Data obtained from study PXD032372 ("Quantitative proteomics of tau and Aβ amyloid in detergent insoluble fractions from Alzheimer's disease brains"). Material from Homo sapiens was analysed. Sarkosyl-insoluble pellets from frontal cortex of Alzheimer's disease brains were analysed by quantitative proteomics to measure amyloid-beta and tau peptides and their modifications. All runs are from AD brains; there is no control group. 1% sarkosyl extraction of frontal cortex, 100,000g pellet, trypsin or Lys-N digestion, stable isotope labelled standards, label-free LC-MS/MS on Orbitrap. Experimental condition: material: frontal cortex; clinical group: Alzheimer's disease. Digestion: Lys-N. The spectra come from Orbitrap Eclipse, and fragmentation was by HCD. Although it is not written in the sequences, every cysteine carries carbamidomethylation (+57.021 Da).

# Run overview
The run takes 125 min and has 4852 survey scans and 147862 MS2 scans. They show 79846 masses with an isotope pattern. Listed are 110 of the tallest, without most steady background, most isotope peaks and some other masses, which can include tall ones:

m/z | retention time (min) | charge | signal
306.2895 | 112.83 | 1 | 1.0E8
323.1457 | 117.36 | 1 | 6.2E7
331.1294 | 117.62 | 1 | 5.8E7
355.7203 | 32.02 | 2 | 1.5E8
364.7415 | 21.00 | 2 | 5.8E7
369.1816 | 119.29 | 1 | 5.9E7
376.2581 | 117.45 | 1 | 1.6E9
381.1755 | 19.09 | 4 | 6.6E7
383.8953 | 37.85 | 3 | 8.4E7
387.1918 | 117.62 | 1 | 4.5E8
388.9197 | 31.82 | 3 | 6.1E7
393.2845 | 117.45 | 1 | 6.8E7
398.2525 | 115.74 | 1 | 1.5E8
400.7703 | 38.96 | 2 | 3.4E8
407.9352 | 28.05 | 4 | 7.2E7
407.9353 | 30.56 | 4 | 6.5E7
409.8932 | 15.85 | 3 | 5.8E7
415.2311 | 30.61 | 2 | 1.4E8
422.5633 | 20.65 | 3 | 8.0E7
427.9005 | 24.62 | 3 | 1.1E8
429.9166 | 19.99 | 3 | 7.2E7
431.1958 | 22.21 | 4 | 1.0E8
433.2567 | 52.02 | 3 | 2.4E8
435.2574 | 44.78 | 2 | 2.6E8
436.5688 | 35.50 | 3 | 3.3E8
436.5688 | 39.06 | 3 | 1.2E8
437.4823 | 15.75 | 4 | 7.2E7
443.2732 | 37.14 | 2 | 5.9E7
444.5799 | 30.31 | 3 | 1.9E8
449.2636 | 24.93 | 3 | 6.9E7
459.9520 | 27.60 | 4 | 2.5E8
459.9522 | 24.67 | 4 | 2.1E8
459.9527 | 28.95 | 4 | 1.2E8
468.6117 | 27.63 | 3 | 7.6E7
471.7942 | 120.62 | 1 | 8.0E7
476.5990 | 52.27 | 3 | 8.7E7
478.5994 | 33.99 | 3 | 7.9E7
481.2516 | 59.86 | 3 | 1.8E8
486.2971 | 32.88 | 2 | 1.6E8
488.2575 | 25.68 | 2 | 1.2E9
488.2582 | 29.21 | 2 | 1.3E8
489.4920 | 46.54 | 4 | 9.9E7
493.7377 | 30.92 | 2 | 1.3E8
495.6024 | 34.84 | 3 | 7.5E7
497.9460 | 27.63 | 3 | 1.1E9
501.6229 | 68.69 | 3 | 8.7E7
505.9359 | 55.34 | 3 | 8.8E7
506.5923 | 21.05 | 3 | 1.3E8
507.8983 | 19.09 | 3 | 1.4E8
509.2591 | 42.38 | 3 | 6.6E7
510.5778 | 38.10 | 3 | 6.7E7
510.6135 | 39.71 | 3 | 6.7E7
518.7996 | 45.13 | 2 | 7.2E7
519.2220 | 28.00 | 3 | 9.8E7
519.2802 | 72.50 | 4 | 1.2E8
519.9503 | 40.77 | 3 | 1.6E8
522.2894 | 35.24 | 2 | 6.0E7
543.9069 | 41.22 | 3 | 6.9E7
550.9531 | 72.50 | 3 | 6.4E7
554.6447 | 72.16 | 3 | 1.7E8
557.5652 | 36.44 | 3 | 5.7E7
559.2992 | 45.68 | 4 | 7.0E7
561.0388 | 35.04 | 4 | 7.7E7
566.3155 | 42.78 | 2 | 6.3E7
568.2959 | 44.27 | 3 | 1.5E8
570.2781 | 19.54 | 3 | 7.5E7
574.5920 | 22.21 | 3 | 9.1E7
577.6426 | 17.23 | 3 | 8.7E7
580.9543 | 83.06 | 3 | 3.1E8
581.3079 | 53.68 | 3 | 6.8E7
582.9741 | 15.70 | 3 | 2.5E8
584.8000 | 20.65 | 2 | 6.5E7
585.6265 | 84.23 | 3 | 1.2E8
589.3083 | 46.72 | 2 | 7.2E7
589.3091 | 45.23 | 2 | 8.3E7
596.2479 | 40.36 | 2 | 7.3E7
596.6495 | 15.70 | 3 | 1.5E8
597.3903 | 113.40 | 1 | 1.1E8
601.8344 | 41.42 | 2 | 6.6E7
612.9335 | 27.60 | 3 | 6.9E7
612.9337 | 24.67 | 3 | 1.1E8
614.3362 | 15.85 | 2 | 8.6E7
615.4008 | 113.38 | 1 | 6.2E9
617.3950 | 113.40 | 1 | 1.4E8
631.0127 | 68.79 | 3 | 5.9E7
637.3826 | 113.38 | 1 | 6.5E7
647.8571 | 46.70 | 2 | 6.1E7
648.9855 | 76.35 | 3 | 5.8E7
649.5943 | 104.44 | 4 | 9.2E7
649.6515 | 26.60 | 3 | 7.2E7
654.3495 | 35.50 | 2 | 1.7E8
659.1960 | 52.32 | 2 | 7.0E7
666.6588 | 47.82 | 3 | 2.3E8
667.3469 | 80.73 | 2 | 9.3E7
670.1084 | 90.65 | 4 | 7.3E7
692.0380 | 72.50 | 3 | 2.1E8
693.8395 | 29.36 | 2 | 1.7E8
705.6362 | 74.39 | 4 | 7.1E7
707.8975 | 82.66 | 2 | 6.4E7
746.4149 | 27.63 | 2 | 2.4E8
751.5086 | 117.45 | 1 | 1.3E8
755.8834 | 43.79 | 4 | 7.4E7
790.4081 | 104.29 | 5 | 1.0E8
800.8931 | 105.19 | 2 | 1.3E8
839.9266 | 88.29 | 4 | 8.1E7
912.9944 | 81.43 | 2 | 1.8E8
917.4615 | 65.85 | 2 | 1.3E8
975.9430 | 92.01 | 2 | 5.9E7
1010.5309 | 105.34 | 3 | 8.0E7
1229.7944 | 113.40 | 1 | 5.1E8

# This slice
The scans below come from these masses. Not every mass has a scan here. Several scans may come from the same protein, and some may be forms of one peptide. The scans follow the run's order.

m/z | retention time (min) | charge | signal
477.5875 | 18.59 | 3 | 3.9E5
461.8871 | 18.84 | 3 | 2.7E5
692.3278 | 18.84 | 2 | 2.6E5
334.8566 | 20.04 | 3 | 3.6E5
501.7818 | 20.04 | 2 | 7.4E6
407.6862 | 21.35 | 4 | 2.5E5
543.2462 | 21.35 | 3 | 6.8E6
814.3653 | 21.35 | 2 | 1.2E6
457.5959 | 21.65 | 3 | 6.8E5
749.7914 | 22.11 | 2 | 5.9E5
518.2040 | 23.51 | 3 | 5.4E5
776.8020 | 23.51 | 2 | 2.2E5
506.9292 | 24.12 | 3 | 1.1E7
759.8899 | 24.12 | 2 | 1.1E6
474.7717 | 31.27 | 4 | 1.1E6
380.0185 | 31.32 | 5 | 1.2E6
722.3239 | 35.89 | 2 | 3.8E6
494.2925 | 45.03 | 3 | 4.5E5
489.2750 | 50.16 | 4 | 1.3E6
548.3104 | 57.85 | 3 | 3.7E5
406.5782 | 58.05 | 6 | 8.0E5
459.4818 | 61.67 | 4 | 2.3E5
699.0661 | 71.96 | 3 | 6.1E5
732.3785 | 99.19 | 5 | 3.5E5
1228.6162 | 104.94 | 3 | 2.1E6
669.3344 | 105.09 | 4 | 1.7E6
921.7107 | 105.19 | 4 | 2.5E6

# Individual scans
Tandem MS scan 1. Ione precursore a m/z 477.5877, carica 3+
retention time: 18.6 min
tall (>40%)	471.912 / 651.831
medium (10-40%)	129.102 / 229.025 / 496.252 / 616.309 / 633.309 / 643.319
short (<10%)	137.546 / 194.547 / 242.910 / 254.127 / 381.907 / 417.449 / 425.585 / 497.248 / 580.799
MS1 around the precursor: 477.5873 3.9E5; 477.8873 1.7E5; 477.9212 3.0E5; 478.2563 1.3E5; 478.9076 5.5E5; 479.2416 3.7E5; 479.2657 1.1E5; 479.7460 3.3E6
Identified fragments:
| m/z | ion |
|---|---|
| 471.91 | parent-NH3+++ |
| 496.25 | y4+ |
| 580.80 | y9++ |
| 616.31 | y10++ |
| 633.31 | y5+ |
| 643.32 | y11-NH3++ |
| 651.83 | y11++ |
Proposed peptide: KAARELEHSRYA, 0.90

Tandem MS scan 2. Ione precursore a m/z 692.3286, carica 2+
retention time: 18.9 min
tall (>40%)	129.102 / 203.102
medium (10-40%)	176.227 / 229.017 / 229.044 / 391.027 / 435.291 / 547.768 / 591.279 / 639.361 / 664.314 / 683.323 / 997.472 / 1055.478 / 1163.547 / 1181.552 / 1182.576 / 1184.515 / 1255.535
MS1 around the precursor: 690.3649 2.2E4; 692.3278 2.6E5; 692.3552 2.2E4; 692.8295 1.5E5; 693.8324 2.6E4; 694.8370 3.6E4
Identified fragments:
| m/z | ion |
|---|---|
| 203.10 | y2+ |
| 547.77 | b11++ |
| 591.28 | b12++ |
| 683.32 | parent-H2O++ |
| 997.47 | b10+ |
| 1055.48 | y11+ |
| 1163.55 | b12-H2O+ |
| 1181.55 | b12+ |
| 1184.52 | y12+ |
| 1255.54 | y13+ |
Proposed peptide: KAEGPGRGDEPSPS, 0.90

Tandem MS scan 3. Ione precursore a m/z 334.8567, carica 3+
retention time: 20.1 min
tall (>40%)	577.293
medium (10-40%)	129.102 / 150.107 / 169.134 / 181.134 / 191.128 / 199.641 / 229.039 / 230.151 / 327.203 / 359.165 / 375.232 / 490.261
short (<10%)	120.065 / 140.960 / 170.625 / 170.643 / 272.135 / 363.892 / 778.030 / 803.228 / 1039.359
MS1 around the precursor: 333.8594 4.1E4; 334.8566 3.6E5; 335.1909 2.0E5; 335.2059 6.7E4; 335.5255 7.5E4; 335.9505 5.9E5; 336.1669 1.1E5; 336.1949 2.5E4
Identified fragments:
| m/z | ion |
|---|---|
| 120.07 | y1+ |
| 230.15 | b2+ |
| 272.14 | internal DR |
| 327.20 | b3+ |
| 359.17 | internal SDR |
| 375.23 | y3+ |
| 490.26 | y4+ |
| 577.29 | y5+ |
Proposed peptide: KTPVSDRVT, 0.99

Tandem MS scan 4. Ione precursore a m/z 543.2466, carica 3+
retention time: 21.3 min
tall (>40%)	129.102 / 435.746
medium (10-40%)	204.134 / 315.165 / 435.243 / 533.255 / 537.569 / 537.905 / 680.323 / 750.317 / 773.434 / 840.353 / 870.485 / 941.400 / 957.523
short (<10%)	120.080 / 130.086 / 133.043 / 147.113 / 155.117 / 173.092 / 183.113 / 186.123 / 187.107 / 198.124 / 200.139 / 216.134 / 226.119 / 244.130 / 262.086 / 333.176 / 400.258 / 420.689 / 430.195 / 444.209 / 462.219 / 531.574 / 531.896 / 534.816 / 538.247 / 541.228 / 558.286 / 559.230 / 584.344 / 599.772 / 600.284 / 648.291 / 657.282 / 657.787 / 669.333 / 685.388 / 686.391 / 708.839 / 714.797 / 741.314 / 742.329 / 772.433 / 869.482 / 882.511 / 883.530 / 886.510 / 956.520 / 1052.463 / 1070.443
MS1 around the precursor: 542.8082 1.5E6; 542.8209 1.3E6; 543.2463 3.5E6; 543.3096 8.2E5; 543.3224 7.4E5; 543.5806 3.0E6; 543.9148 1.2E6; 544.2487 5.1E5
Identified fragments:
| m/z | ion |
|---|---|
| 120.08 | F immonium |
| 129.10 | y1-H2O+ |
| 130.09 | y1-NH3+ |
| 133.04 | C(cam) immonium |
| 147.11 | y1+ |
| 183.11 | b2-NH3+ |
| 186.12 | y2-H2O+ |
| 187.11 | y2-NH3+ |
| 200.14 | b2+ |
| 204.13 | y2+ |
| 216.13 | internal DK-CO |
| 244.13 | internal DK |
| 262.09 | internal TC |
| 315.17 | b3+ |
| 333.18 | y3+ |
| 430.20 | b4+ |
| 444.21 | y4-H2O+ |
| 462.22 | y4+ |
| 533.26 | y5+ |
| 537.57 | parent-NH3+++ |
| 537.91 | parent-NH3+++ iso1 |
| 558.29 | b5+ |
| 599.77 | y10++ |
| 657.28 | y11++ |
| 657.79 | y11++ iso1 |
| 680.32 | y6+ |
| 714.80 | y12++ |
| 741.31 | b13++ |
| 750.32 | y13++ |
| 840.35 | y7+ |
| 941.40 | y8+ |
| 1070.44 | y9+ |
Proposed peptide: KADDKETCFAEEGK, 0.99

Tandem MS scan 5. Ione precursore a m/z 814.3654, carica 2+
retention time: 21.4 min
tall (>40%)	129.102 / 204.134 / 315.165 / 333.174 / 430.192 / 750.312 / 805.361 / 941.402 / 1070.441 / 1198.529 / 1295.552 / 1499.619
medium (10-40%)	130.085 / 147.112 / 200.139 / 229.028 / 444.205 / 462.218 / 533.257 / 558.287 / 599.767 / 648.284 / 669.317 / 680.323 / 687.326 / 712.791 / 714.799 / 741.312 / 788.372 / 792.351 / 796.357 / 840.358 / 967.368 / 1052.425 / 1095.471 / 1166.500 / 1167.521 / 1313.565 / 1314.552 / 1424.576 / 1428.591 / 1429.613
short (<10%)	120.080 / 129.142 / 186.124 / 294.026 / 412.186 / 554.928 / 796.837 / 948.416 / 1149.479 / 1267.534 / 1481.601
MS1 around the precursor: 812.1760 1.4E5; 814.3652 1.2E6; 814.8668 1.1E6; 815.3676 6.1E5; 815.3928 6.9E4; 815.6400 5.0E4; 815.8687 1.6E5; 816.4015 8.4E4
Same neutral mass as scan 4, in a different charge state and at about the same time. Recurring here: scan 4's y5+, y6+, y7+, y8+, y9+, y10++, y12++ and y13++.
Identified fragments:
| m/z | ion |
|---|---|
| 120.08 | F immonium |
| 129.10 | y1-H2O+ |
| 130.09 | y1-NH3+ |
| 147.11 | y1+ |
| 186.12 | y2-H2O+ |
| 200.14 | b2+ |
| 204.13 | y2+ |
| 315.17 | b3+ |
| 333.17 | y3+ |
| 412.19 | b4-H2O+ |
| 430.19 | b4+ |
| 444.21 | y4-H2O+ |
| 462.22 | y4+ |
| 533.26 | y5+ |
| 558.29 | b5+ |
| 599.77 | y10++ |
| 648.28 | b11++ |
| 669.32 | b6-H2O+ |
| 680.32 | y6+ |
| 687.33 | b6+ |
| 712.79 | b12++ |
| 714.80 | y12++ |
| 741.31 | b13++ |
| 750.31 | y13++ |
| 788.37 | b7+ |
| 805.36 | parent-H2O++ |
| 840.36 | y7+ |
| 941.40 | y8+ |
| 948.42 | b8+ |
| 1052.43 | y9-H2O+ |
| 1070.44 | y9+ |
| 1095.47 | b9+ |
| 1149.48 | b10-NH3+ |
| 1166.50 | b10+ |
| 1198.53 | y10+ |
| 1295.55 | b11+ |
| 1313.57 | y11+ |
| 1424.58 | b12+ |
| 1428.59 | y12+ |
| 1481.60 | b13+ |
| 1499.62 | y13+ |
Proposed peptide: KADDKETCFAEEGK, 0.99

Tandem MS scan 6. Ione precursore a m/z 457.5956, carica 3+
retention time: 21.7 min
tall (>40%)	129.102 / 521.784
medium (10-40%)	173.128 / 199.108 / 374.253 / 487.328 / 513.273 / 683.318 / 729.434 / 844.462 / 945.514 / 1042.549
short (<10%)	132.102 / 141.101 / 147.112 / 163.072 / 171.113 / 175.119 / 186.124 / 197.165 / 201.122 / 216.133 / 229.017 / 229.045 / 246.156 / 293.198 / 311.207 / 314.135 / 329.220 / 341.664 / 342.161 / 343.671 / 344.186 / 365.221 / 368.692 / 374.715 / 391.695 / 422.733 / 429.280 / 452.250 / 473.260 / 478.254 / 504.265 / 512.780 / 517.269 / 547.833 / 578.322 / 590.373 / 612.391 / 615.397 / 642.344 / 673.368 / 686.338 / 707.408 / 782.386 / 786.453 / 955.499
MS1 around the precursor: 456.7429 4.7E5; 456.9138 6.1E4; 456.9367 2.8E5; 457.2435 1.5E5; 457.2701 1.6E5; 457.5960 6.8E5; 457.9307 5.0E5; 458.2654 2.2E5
Identified fragments:
| m/z | ion |
|---|---|
| 173.13 | internal SI-CO |
| 175.12 | y1+ |
| 199.11 | b2-NH3+ |
| 201.12 | internal SI |
| 216.13 | b2+ |
| 246.16 | y2+ |
| 311.21 | b3-H2O+ |
| 314.14 | internal PTD |
| 329.22 | b3+ |
| 365.22 | y6++ |
| 374.25 | y3+ |
| 422.73 | y7++ |
| 473.26 | y8++ |
| 487.33 | y4+ |
| 512.78 | y9-H2O++ |
| 513.27 | y9-NH3++ |
| 521.78 | y9++ |
| 578.32 | y10++ |
| 615.40 | y5+ |
| 642.34 | b6+ |
| 729.43 | y6+ |
| 844.46 | y7+ |
| 945.51 | y8+ |
| 1042.55 | y9+ |
Proposed peptide: KSIPTDNQIKAR, 0.99

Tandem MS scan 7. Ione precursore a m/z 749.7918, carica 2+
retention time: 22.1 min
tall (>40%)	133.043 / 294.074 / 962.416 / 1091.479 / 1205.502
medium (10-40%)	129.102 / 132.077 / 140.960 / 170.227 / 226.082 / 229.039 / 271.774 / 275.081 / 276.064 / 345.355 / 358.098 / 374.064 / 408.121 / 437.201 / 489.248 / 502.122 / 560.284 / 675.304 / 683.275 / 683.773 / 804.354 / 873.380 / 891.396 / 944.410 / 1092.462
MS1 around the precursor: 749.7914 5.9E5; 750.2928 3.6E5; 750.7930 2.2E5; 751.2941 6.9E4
Identified fragments:
| m/z | ion |
|---|---|
| 133.04 | C(cam) immonium |
| 275.08 | internal NC |
| 276.06 | y2-H2O+ |
| 294.07 | y2+ |
| 408.12 | y3+ |
| 437.20 | b8-H2O++ |
| 489.25 | b4+ |
| 560.28 | b5+ |
| 675.30 | b6+ |
| 683.28 | b12++ |
| 683.77 | b12++ iso1 |
| 804.35 | b7+ |
| 873.38 | b8-H2O+ |
| 891.40 | b8+ |
| 944.41 | b9-H2O+ |
| 962.42 | b9+ |
| 1091.48 | b10+ |
| 1205.50 | b11+ |
Proposed peptide: KTCVADESAENCD, 0.99

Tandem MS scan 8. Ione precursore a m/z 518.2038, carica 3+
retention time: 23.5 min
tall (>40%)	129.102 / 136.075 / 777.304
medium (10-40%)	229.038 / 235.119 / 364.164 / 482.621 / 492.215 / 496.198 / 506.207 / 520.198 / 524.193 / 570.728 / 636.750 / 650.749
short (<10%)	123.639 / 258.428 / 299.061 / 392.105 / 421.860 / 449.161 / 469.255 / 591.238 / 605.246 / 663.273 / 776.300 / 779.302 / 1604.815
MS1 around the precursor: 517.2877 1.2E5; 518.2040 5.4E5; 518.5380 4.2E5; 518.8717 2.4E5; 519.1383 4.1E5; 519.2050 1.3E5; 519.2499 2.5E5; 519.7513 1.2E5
Identified fragments:
| m/z | ion |
|---|---|
| 136.08 | Y immonium |
| 235.12 | internal PH |
| 392.11 | internal CCA |
| 449.16 | b3+ |
| 506.21 | b9++ |
| 520.20 | b4+ |
| 524.19 | internal PHEC |
| 570.73 | b10++ |
| 591.24 | b5+ |
| 650.75 | b11++ |
| 776.30 | y6+ |
| 777.30 | b7+ |
Proposed peptide: KCCAAADPHECYA, 0.99

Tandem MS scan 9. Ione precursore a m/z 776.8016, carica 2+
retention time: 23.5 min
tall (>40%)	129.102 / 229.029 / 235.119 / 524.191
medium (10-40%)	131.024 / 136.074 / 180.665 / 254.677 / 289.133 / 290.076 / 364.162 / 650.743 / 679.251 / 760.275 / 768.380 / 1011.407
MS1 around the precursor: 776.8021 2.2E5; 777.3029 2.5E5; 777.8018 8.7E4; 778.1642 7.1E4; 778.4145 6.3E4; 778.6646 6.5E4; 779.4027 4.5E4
Identified fragments:
| m/z | ion |
|---|---|
| 136.07 | Y immonium |
| 289.13 | b2+ |
| 364.16 | internal PHE |
| 524.19 | y4-H2O+ |
| 650.74 | b11++ |
| 679.25 | y5+ |
| 760.28 | b7-NH3+ |
| 1011.41 | b9+ |
Proposed peptide: KCCAAADPHECYA, 0.90

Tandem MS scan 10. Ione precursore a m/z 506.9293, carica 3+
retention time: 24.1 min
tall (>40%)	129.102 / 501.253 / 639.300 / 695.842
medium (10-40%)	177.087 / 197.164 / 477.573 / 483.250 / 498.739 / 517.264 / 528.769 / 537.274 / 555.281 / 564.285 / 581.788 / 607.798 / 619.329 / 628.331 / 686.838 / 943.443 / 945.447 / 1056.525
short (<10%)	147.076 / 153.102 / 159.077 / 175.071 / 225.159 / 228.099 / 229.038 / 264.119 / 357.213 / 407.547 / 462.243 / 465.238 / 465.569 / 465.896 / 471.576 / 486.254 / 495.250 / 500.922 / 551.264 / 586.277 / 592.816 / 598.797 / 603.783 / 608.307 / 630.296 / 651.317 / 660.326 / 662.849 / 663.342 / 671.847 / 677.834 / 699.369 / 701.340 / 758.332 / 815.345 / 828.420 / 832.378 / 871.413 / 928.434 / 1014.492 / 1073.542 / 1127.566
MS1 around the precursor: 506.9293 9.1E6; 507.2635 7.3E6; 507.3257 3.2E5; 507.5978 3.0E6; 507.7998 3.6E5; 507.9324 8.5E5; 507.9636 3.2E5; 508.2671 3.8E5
Identified fragments:
| m/z | ion |
|---|---|
| 147.08 | internal SS-CO |
| 159.08 | y2-H2O+ |
| 175.07 | internal SS |
| 177.09 | y2+ |
| 225.16 | b2-NH3+ |
| 264.12 | y3+ |
| 357.21 | b3+ |
| 486.25 | b4+ |
| 500.92 | parent-H2O+++ |
| 501.25 | parent-NH3+++ |
| 517.26 | y10++ |
| 528.77 | b9++ |
| 581.79 | y11++ |
| 592.82 | b10++ |
| 619.33 | b11-H2O++ |
| 628.33 | b11++ |
| 630.30 | y12-H2O++ |
| 639.30 | y12++ |
| 662.85 | b12-H2O++ |
| 663.34 | b12-NH3++ |
| 671.85 | b12++ |
| 686.84 | y13-H2O++ |
| 695.84 | y13++ |
| 1056.53 | b9+ |
Proposed peptide: KLDELRDEGKASSA, 0.99

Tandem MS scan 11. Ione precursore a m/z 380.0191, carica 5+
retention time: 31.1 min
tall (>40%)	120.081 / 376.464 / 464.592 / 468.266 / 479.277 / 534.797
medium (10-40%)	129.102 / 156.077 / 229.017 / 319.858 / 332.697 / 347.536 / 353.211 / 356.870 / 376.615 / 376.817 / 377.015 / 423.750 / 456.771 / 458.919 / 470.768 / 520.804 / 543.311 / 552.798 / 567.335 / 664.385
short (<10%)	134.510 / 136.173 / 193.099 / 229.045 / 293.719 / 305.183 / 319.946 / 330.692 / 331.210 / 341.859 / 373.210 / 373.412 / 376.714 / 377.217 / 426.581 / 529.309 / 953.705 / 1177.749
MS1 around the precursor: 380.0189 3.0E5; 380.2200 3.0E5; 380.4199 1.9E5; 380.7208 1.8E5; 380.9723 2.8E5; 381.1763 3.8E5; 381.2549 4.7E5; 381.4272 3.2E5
Identified fragments:
| m/z | ion |
|---|---|
| 120.08 | F immonium |
| 156.08 | y1+ |
| 319.86 | b9+++ |
| 332.70 | y6++ |
| 376.62 | parent-NH3^5 |
| 376.82 | parent-NH3^5 iso1 |
| 377.02 | parent-NH3^5 iso2 |
| 377.22 | parent-NH3^5 iso3 |
| 468.27 | y4+ |
| 470.77 | b9-NH3++ |
| 479.28 | b9++ |
| 534.80 | b10-NH3++ |
| 543.31 | b10++ |
| 567.34 | y5+ |
| 664.39 | y6+ |
Proposed peptide: KTRSSRAGLQFPVGRVH, 0.90

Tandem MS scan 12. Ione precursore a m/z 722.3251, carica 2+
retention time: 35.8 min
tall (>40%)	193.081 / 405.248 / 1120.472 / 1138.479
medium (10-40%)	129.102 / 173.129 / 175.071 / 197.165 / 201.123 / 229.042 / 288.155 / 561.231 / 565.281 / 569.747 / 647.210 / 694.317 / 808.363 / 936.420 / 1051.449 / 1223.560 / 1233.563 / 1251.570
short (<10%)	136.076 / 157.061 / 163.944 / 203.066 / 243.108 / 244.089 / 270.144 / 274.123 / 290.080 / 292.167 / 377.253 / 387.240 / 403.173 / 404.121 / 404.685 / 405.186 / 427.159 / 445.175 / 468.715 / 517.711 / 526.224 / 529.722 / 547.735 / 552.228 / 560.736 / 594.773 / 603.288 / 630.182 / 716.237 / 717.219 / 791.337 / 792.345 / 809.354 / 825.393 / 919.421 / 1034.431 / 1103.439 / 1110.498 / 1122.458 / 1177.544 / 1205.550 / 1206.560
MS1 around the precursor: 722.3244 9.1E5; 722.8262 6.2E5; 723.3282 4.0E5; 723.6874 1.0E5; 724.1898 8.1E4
Identified fragments:
| m/z | ion |
|---|---|
| 136.08 | Y immonium |
| 173.13 | internal SI-CO |
| 175.07 | y2-H2O+ |
| 193.08 | y2+ |
| 201.12 | internal SI |
| 203.07 | internal DS |
| 243.11 | internal NQ |
| 274.12 | internal IC |
| 288.16 | y3-H2O+ |
| 290.08 | internal CE |
| 292.17 | b2+ |
| 377.25 | a3+ |
| 387.24 | b3-H2O+ |
| 404.12 | internal CEN |
| 404.69 | b6++ |
| 405.19 | b6++ iso1 |
| 405.25 | b3+ |
| 468.72 | b7++ |
| 517.71 | b8-NH3++ |
| 526.22 | b8++ |
| 560.74 | b9-H2O++ |
| 561.23 | b9-NH3++ |
| 565.28 | b4+ |
| 569.75 | b9++ |
| 694.32 | b5+ |
| 791.34 | b6-NH3+ |
| 808.36 | b6+ |
| 936.42 | b7+ |
| 1034.43 | b8-NH3+ |
| 1051.45 | b8+ |
| 1120.47 | b9-H2O+ |
| 1138.48 | b9+ |
| 1233.56 | b10-H2O+ |
| 1251.57 | b10+ |
Proposed peptide: KYICENQDSISS, 0.99

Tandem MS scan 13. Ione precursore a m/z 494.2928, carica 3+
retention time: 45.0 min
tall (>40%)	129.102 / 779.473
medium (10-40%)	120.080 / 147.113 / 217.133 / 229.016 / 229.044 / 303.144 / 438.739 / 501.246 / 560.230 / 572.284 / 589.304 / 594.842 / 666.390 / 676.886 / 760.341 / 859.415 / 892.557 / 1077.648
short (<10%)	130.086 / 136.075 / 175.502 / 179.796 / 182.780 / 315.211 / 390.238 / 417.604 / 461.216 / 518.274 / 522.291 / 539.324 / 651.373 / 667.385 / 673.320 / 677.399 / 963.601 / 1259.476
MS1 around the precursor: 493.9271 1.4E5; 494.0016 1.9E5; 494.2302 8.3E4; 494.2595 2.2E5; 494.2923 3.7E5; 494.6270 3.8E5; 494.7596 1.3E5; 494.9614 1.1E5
Identified fragments:
| m/z | ion |
|---|---|
| 120.08 | F immonium |
| 129.10 | y1-H2O+ |
| 130.09 | y1-NH3+ |
| 136.08 | Y immonium |
| 147.11 | y1+ |
| 390.24 | y6++ |
| 461.22 | internal FQNA |
| 501.25 | b4-NH3+ |
| 518.27 | b4+ |
| 539.32 | y9++ |
| 572.28 | b5-NH3+ |
| 589.30 | b5+ |
| 594.84 | y10-NH3++ |
| 666.39 | y5+ |
| 676.89 | y11++ |
| 779.47 | y6+ |
| 892.56 | y7+ |
| 963.60 | y8+ |
| 1077.65 | y9+ |
Proposed peptide: KFQNALLVRYTK, 0.99

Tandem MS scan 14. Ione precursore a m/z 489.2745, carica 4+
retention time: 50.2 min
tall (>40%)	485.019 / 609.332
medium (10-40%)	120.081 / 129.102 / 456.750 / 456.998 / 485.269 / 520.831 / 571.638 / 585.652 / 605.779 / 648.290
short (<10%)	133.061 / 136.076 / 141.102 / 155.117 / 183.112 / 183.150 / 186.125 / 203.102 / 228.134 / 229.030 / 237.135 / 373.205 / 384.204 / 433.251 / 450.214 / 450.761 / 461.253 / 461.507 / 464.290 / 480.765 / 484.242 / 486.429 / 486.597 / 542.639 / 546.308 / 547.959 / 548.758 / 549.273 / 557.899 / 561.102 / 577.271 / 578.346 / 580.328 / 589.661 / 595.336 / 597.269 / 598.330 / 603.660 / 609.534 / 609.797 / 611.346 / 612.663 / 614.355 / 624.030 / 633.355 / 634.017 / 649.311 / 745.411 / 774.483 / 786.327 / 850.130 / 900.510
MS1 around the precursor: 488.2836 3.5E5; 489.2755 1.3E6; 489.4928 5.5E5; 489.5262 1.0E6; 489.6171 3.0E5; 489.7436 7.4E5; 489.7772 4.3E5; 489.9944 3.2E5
Identified fragments:
| m/z | ion |
|---|---|
| 183.11 | b2-NH3+ |
| 464.29 | y7++ |
| 485.02 | parent-NH3++++ |
| 485.27 | parent-NH3++++ iso1 |
| 520.83 | y8++ |
| 542.64 | y13+++ |
| 578.35 | y9++ |
| 585.65 | y14+++ |
| 609.33 | y15+++ |
Proposed peptide: KAERENADIIREQIRL, 0.90

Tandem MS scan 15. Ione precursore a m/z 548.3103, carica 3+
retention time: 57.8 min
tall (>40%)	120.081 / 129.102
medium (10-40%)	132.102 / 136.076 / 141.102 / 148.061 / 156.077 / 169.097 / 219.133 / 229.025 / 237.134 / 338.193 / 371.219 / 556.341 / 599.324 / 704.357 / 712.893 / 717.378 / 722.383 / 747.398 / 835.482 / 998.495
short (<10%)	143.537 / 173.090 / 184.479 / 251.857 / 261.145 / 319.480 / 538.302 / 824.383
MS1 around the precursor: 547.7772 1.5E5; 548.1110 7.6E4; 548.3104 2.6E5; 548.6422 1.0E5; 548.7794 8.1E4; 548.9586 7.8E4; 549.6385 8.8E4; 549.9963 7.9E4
Identified fragments:
| m/z | ion |
|---|---|
| 132.10 | y1+ |
| 219.13 | y2+ |
| 556.34 | b6+ |
| 599.32 | b11++ |
| 712.89 | b13++ |
| 717.38 | y6+ |
| 722.38 | y13++ |
| 747.40 | b14-H2O++ |
Proposed peptide: KALSGVLEQDRVQSL, 0.90

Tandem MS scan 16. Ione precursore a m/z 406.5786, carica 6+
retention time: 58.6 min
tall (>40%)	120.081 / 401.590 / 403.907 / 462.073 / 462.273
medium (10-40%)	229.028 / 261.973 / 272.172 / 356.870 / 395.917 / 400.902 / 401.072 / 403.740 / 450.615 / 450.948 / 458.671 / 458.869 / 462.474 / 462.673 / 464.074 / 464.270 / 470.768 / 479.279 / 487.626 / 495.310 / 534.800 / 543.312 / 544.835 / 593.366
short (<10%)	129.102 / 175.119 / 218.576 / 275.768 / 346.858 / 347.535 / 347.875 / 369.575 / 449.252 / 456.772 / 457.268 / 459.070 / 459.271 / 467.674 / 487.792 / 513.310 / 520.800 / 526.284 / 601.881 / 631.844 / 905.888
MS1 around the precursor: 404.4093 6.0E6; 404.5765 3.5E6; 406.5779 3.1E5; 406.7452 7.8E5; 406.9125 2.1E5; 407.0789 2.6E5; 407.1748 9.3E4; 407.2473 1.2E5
Relative to scan 11, this peptide measures about 538.37 Da heavier. Shared peaks include that scan's b9++ and b10++. Moved by the same mass, divided by the ion's charge: that scan's y6++ to 601.88 (y10++ here).
Identified fragments:
| m/z | ion |
|---|---|
| 120.08 | F immonium |
| 175.12 | y1+ |
| 401.59 | y10+++ |
| 403.74 | parent-NH3^6 |
| 403.91 | parent-NH3^6 iso1 |
| 450.62 | y11+++ |
| 450.95 | y11+++ iso1 |
| 470.77 | b9-NH3++ |
| 479.28 | b9++ |
| 495.31 | y8-NH3++ |
| 534.80 | b10-NH3++ |
| 543.31 | b10++ |
| 544.84 | y9-NH3++ |
| 593.37 | y10-NH3++ |
| 601.88 | y10++ |
Proposed peptide: KTRSSRAGLQFPVGRVHRLLR, 0.60 or anything else, 0.40

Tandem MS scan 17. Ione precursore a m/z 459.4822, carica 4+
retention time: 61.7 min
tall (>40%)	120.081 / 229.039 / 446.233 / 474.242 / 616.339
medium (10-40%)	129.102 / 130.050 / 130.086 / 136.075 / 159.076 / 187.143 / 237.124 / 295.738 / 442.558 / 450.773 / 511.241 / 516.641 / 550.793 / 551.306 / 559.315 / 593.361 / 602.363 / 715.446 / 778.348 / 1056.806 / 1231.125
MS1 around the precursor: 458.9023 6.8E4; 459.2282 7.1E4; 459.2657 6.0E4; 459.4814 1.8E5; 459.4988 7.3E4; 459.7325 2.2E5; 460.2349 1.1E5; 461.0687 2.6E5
Identified fragments:
| m/z | ion |
|---|---|
| 120.08 | F immonium |
| 446.23 | y4+ |
| 511.24 | b8++ |
| 559.32 | y5+ |
| 616.34 | y6+ |
Proposed peptide: KDKWSNFDPTGLERAA, 0.90

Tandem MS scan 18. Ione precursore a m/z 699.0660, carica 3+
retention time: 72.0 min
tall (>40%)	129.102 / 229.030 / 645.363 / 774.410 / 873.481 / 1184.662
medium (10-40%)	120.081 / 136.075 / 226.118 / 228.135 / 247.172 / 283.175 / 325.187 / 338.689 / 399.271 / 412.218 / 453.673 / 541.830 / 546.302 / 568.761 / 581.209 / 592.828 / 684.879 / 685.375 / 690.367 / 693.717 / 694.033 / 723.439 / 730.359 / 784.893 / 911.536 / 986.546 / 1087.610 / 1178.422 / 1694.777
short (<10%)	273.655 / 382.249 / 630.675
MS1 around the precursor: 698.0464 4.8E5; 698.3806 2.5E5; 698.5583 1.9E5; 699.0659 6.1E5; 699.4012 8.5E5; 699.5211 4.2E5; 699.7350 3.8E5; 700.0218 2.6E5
Identified fragments:
| m/z | ion |
|---|---|
| 226.12 | internal PQ |
| 228.14 | internal QV |
| 273.66 | y5++ |
| 283.18 | b2-NH3+ |
| 325.19 | internal VPQ |
| 382.25 | b3-NH3+ |
| 399.27 | b3+ |
| 412.22 | internal PQVS |
| 546.30 | y5+ |
| 592.83 | y11++ |
| 645.36 | y6+ |
| 723.44 | b6+ |
| 774.41 | y7+ |
| 873.48 | y8+ |
| 911.54 | b8+ |
| 986.55 | y9+ |
| 1087.61 | y10+ |
| 1184.66 | y11+ |
Proposed peptide: KK[+43.0058]VPQVSTPTLVEVSRNLG, 0.60 or [+43.0058]-KKVPQVSTPTLVEVSRNLG, 0.25 or anything else, 0.15

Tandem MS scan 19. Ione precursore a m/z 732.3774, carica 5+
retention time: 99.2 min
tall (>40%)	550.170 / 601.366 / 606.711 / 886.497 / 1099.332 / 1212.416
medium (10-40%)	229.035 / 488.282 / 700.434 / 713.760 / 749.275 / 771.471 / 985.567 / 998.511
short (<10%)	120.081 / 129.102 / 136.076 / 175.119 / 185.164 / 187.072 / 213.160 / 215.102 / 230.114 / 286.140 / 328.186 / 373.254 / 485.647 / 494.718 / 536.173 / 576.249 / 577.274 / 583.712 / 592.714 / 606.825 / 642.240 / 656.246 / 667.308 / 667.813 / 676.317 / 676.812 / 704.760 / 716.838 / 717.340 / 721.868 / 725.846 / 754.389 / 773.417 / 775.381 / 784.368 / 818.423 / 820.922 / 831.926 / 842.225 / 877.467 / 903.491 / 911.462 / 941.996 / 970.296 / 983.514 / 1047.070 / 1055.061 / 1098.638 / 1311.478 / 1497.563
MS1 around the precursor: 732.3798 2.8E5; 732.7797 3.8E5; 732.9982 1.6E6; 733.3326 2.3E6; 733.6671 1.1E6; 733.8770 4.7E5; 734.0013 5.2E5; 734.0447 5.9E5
Identified fragments:
| m/z | ion |
|---|---|
| 136.08 | Y immonium |
| 494.72 | b8++ |
| 576.25 | b9++ |
| 667.31 | b11-H2O++ |
| 667.81 | b11-H2O++ iso1 |
| 676.32 | b11++ |
| 716.84 | b12-H2O++ |
| 717.34 | b12-NH3++ |
| 725.85 | b12++ |
| 773.42 | y7+ |
| 775.38 | b13++ |
| 820.92 | y14++ |
| 831.93 | b14++ |
| 877.47 | y15++ |
| 998.51 | y17++ |
| 1055.06 | y18++ |
Proposed peptide: KRMPCAEDYLSVVLNQLCVLHEKTPVSDRVT, 0.90

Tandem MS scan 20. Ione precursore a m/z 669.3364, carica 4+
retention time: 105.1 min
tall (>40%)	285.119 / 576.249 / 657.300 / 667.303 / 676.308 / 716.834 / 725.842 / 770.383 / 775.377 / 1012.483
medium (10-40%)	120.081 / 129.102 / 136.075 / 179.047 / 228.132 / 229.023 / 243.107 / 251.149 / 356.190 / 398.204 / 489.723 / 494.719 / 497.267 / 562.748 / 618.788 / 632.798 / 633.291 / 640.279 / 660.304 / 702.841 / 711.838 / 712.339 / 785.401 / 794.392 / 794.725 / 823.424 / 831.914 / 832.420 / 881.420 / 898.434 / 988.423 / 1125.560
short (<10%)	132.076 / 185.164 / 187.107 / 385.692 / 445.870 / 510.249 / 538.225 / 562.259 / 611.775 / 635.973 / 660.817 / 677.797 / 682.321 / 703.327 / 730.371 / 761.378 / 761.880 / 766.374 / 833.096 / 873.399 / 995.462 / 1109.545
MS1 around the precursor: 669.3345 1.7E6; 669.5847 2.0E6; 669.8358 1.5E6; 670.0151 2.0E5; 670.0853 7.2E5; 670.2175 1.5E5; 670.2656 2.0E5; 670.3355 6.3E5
Compared with scan 19, the neutral mass is about 983.53 Da lighter. Recurring here: that scan's b8++, b9++, b11++, b12++, b13++ and b14++. Shifted by that mass, divided by the ion's charge: that scan's y15++ to 385.69 (y6++ here).
Identified fragments:
| m/z | ion |
|---|---|
| 136.08 | Y immonium |
| 187.11 | internal SV |
| 228.13 | internal LN |
| 243.11 | internal NQ |
| 251.15 | internal LH |
| 285.12 | y2+ |
| 356.19 | internal LNQ |
| 385.69 | y6++ |
| 398.20 | y3+ |
| 494.72 | b8++ |
| 497.27 | y4+ |
| 510.25 | internal CVLH |
| 576.25 | b9++ |
| 632.80 | b10++ |
| 657.30 | y5+ |
| 667.30 | b11-H2O++ |
| 676.31 | b11++ |
| 716.83 | b12-H2O++ |
| 725.84 | b12++ |
| 766.37 | b13-H2O++ |
| 770.38 | y6+ |
| 775.38 | b13++ |
| 831.91 | b14++ |
| 832.42 | b14++ iso1 |
| 873.40 | b7+ |
| 881.42 | y7-NH3+ |
| 898.43 | y7+ |
| 988.42 | b8+ |
| 995.46 | y8-NH3+ |
| 1012.48 | y8+ |
| 1125.56 | y9+ |
Proposed peptide: KRMPCAEDYLSVVLNQLCVLHE, 0.99

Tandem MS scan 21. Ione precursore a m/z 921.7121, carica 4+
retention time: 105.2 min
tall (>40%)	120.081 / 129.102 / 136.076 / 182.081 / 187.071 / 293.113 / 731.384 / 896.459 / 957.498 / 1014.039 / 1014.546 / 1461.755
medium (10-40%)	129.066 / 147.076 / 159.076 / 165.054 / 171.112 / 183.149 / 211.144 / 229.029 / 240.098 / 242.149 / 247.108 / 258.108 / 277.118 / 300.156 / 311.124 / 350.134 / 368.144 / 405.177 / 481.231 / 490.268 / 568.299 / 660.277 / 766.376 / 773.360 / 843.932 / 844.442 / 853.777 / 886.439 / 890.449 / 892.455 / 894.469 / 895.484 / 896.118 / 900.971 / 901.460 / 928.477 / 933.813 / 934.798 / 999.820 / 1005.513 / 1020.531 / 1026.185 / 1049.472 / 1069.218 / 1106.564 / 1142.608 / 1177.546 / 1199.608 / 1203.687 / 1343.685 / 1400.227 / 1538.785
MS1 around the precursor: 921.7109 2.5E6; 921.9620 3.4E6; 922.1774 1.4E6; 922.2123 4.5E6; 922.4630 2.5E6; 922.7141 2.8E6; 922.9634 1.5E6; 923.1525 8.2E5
Identified fragments:
| m/z | ion |
|---|---|
| 120.08 | F immonium |
| 136.08 | Y immonium |
| 159.08 | internal GE-CO |
| 171.11 | internal LG |
| 182.08 | y1+ |
| 187.07 | internal GE |
| 211.14 | b2-NH3+ |
| 240.10 | internal EQ-H2O |
| 242.15 | internal QL |
| 258.11 | internal EQ |
| 277.12 | internal EF |
| 293.11 | y2-H2O+ |
| 300.16 | internal LGE |
| 311.12 | y2+ |
| 350.13 | y3-H2O+ |
| 368.14 | y3+ |
| 405.18 | internal FEQ |
| 481.23 | y4+ |
| 490.27 | b4+ |
| 568.30 | internal PLVEE |
| 731.38 | b12++ |
| 766.38 | b6+ |
| 843.93 | b14++ |
| 892.46 | b15-NH3++ |
| 894.47 | b7+ |
| 896.12 | b22+++ |
| 896.46 | b22+++ iso1 |
| 900.97 | b15++ |
| 933.81 | b23+++ |
| 957.50 | b16++ |
| 1014.04 | b17++ |
| 1014.55 | b17++ iso1 |
| 1203.69 | b10+ |
| 1343.69 | b22++ |
| 1400.23 | b23++ |
| 1461.76 | b12+ |
Proposed peptide: KVFDEFKPLVEEPQNLIKQNCELFEQLGEY, 0.99

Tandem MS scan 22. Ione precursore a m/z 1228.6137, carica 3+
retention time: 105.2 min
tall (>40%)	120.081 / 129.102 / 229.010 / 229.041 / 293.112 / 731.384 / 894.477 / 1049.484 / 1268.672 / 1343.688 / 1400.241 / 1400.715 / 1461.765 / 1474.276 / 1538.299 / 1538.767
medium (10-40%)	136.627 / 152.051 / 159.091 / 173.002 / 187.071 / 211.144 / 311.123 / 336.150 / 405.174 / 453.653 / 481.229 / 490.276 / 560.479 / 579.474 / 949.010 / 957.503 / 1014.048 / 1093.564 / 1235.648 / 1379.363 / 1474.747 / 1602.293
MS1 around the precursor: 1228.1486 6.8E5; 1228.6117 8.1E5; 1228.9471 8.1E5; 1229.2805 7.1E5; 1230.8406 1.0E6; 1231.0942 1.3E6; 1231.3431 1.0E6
The same neutral mass as scan 21, in a different charge state and at about the same time. Recurring here: that scan's b12+, b12++, b16++, b17++, b22++, b23++, y2+ and y4+.
Identified fragments:
| m/z | ion |
|---|---|
| 120.08 | F immonium |
| 211.14 | b2-NH3+ |
| 293.11 | y2-H2O+ |
| 311.12 | y2+ |
| 405.17 | internal FEQ |
| 481.23 | y4+ |
| 731.38 | b12++ |
| 894.48 | b7+ |
| 957.50 | b16++ |
| 1014.05 | b17++ |
| 1343.69 | b22++ |
| 1400.24 | b23++ |
| 1461.77 | b12+ |
| 1538.30 | b25++ |
| 1602.29 | b26++ |
Proposed peptide: KVFDEFKPLVEEPQNLIKQNCELFEQLGEY, 0.90

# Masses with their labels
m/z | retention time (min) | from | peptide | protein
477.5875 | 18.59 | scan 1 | KAARELEHSRYA | ATAD3A (or a close relative)
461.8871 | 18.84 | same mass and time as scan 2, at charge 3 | KAEGPGRGDEPSPS | ATAD3A
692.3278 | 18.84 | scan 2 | KAEGPGRGDEPSPS | ATAD3A
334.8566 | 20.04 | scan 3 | KTPVSDRVT | ALB
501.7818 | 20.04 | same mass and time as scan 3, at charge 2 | KTPVSDRVT | ALB
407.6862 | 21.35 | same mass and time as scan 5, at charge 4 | KADDKETCFAEEGK | ALB
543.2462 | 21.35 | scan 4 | KADDKETCFAEEGK | ALB
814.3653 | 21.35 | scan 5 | KADDKETCFAEEGK | ALB
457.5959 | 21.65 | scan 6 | KSIPTDNQIKAR | NQO1
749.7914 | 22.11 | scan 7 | KTCVADESAENCD | ALB
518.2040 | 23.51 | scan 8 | KCCAAADPHECYA | ALB
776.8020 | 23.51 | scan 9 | KCCAAADPHECYA | ALB
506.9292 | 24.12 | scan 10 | KLDELRDEGKASSA | ALB
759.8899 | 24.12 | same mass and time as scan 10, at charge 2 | KLDELRDEGKASSA | ALB
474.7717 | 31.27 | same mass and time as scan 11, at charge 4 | KTRSSRAGLQFPVGRVH | H2AC7 (or a close relative)
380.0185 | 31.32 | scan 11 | KTRSSRAGLQFPVGRVH | H2AC7 (or a close relative)
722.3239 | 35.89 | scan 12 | KYICENQDSISS | ALB
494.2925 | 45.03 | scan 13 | KFQNALLVRYTK | ALB
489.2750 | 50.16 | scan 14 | KAERENADIIREQIRL | ATAD3A (or a close relative)
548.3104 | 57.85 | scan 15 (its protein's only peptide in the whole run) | KALSGVLEQDRVQSL | HBS1L (rests on one peptide)
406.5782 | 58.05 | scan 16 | KTRSSRAGLQFPVGRVHRLLR (uncertain) | H2AC7 (or a close relative), if the peptide is right
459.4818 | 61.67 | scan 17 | KDKWSNFDPTGLERAA | ATAD3A (or a close relative)
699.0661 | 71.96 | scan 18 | KK[+43.0058]VPQVSTPTLVEVSRNLG (site uncertain) | ALB
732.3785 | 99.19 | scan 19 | KRMPCAEDYLSVVLNQLCVLHEKTPVSDRVT | ALB
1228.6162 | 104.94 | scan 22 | KVFDEFKPLVEEPQNLIKQNCELFEQLGEY | ALB
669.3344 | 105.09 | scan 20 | KRMPCAEDYLSVVLNQLCVLHE | ALB
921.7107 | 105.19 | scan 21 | KVFDEFKPLVEEPQNLIKQNCELFEQLGEY | ALB

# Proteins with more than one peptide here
- Scans 1, 2, 14 and 17: 4 peptides of ATPase family AAA domain-containing protein 3A (ATAD3A, Q9NVI7). These scans cover residues 44-71, 198-213 and 573-586 of its 586 residues. 3 of the peptides could also come from a close relative.
- Scans 3, 4, 5, 7, 8, 9, 10, 12, 13, 18, 19, 20, 21 and 22: 11 peptides of Albumin (ALB, P02768). These scans cover residues 75-87, 205-218, 286-297, 383-455, 468-498 and 584-597 of its 609 residues.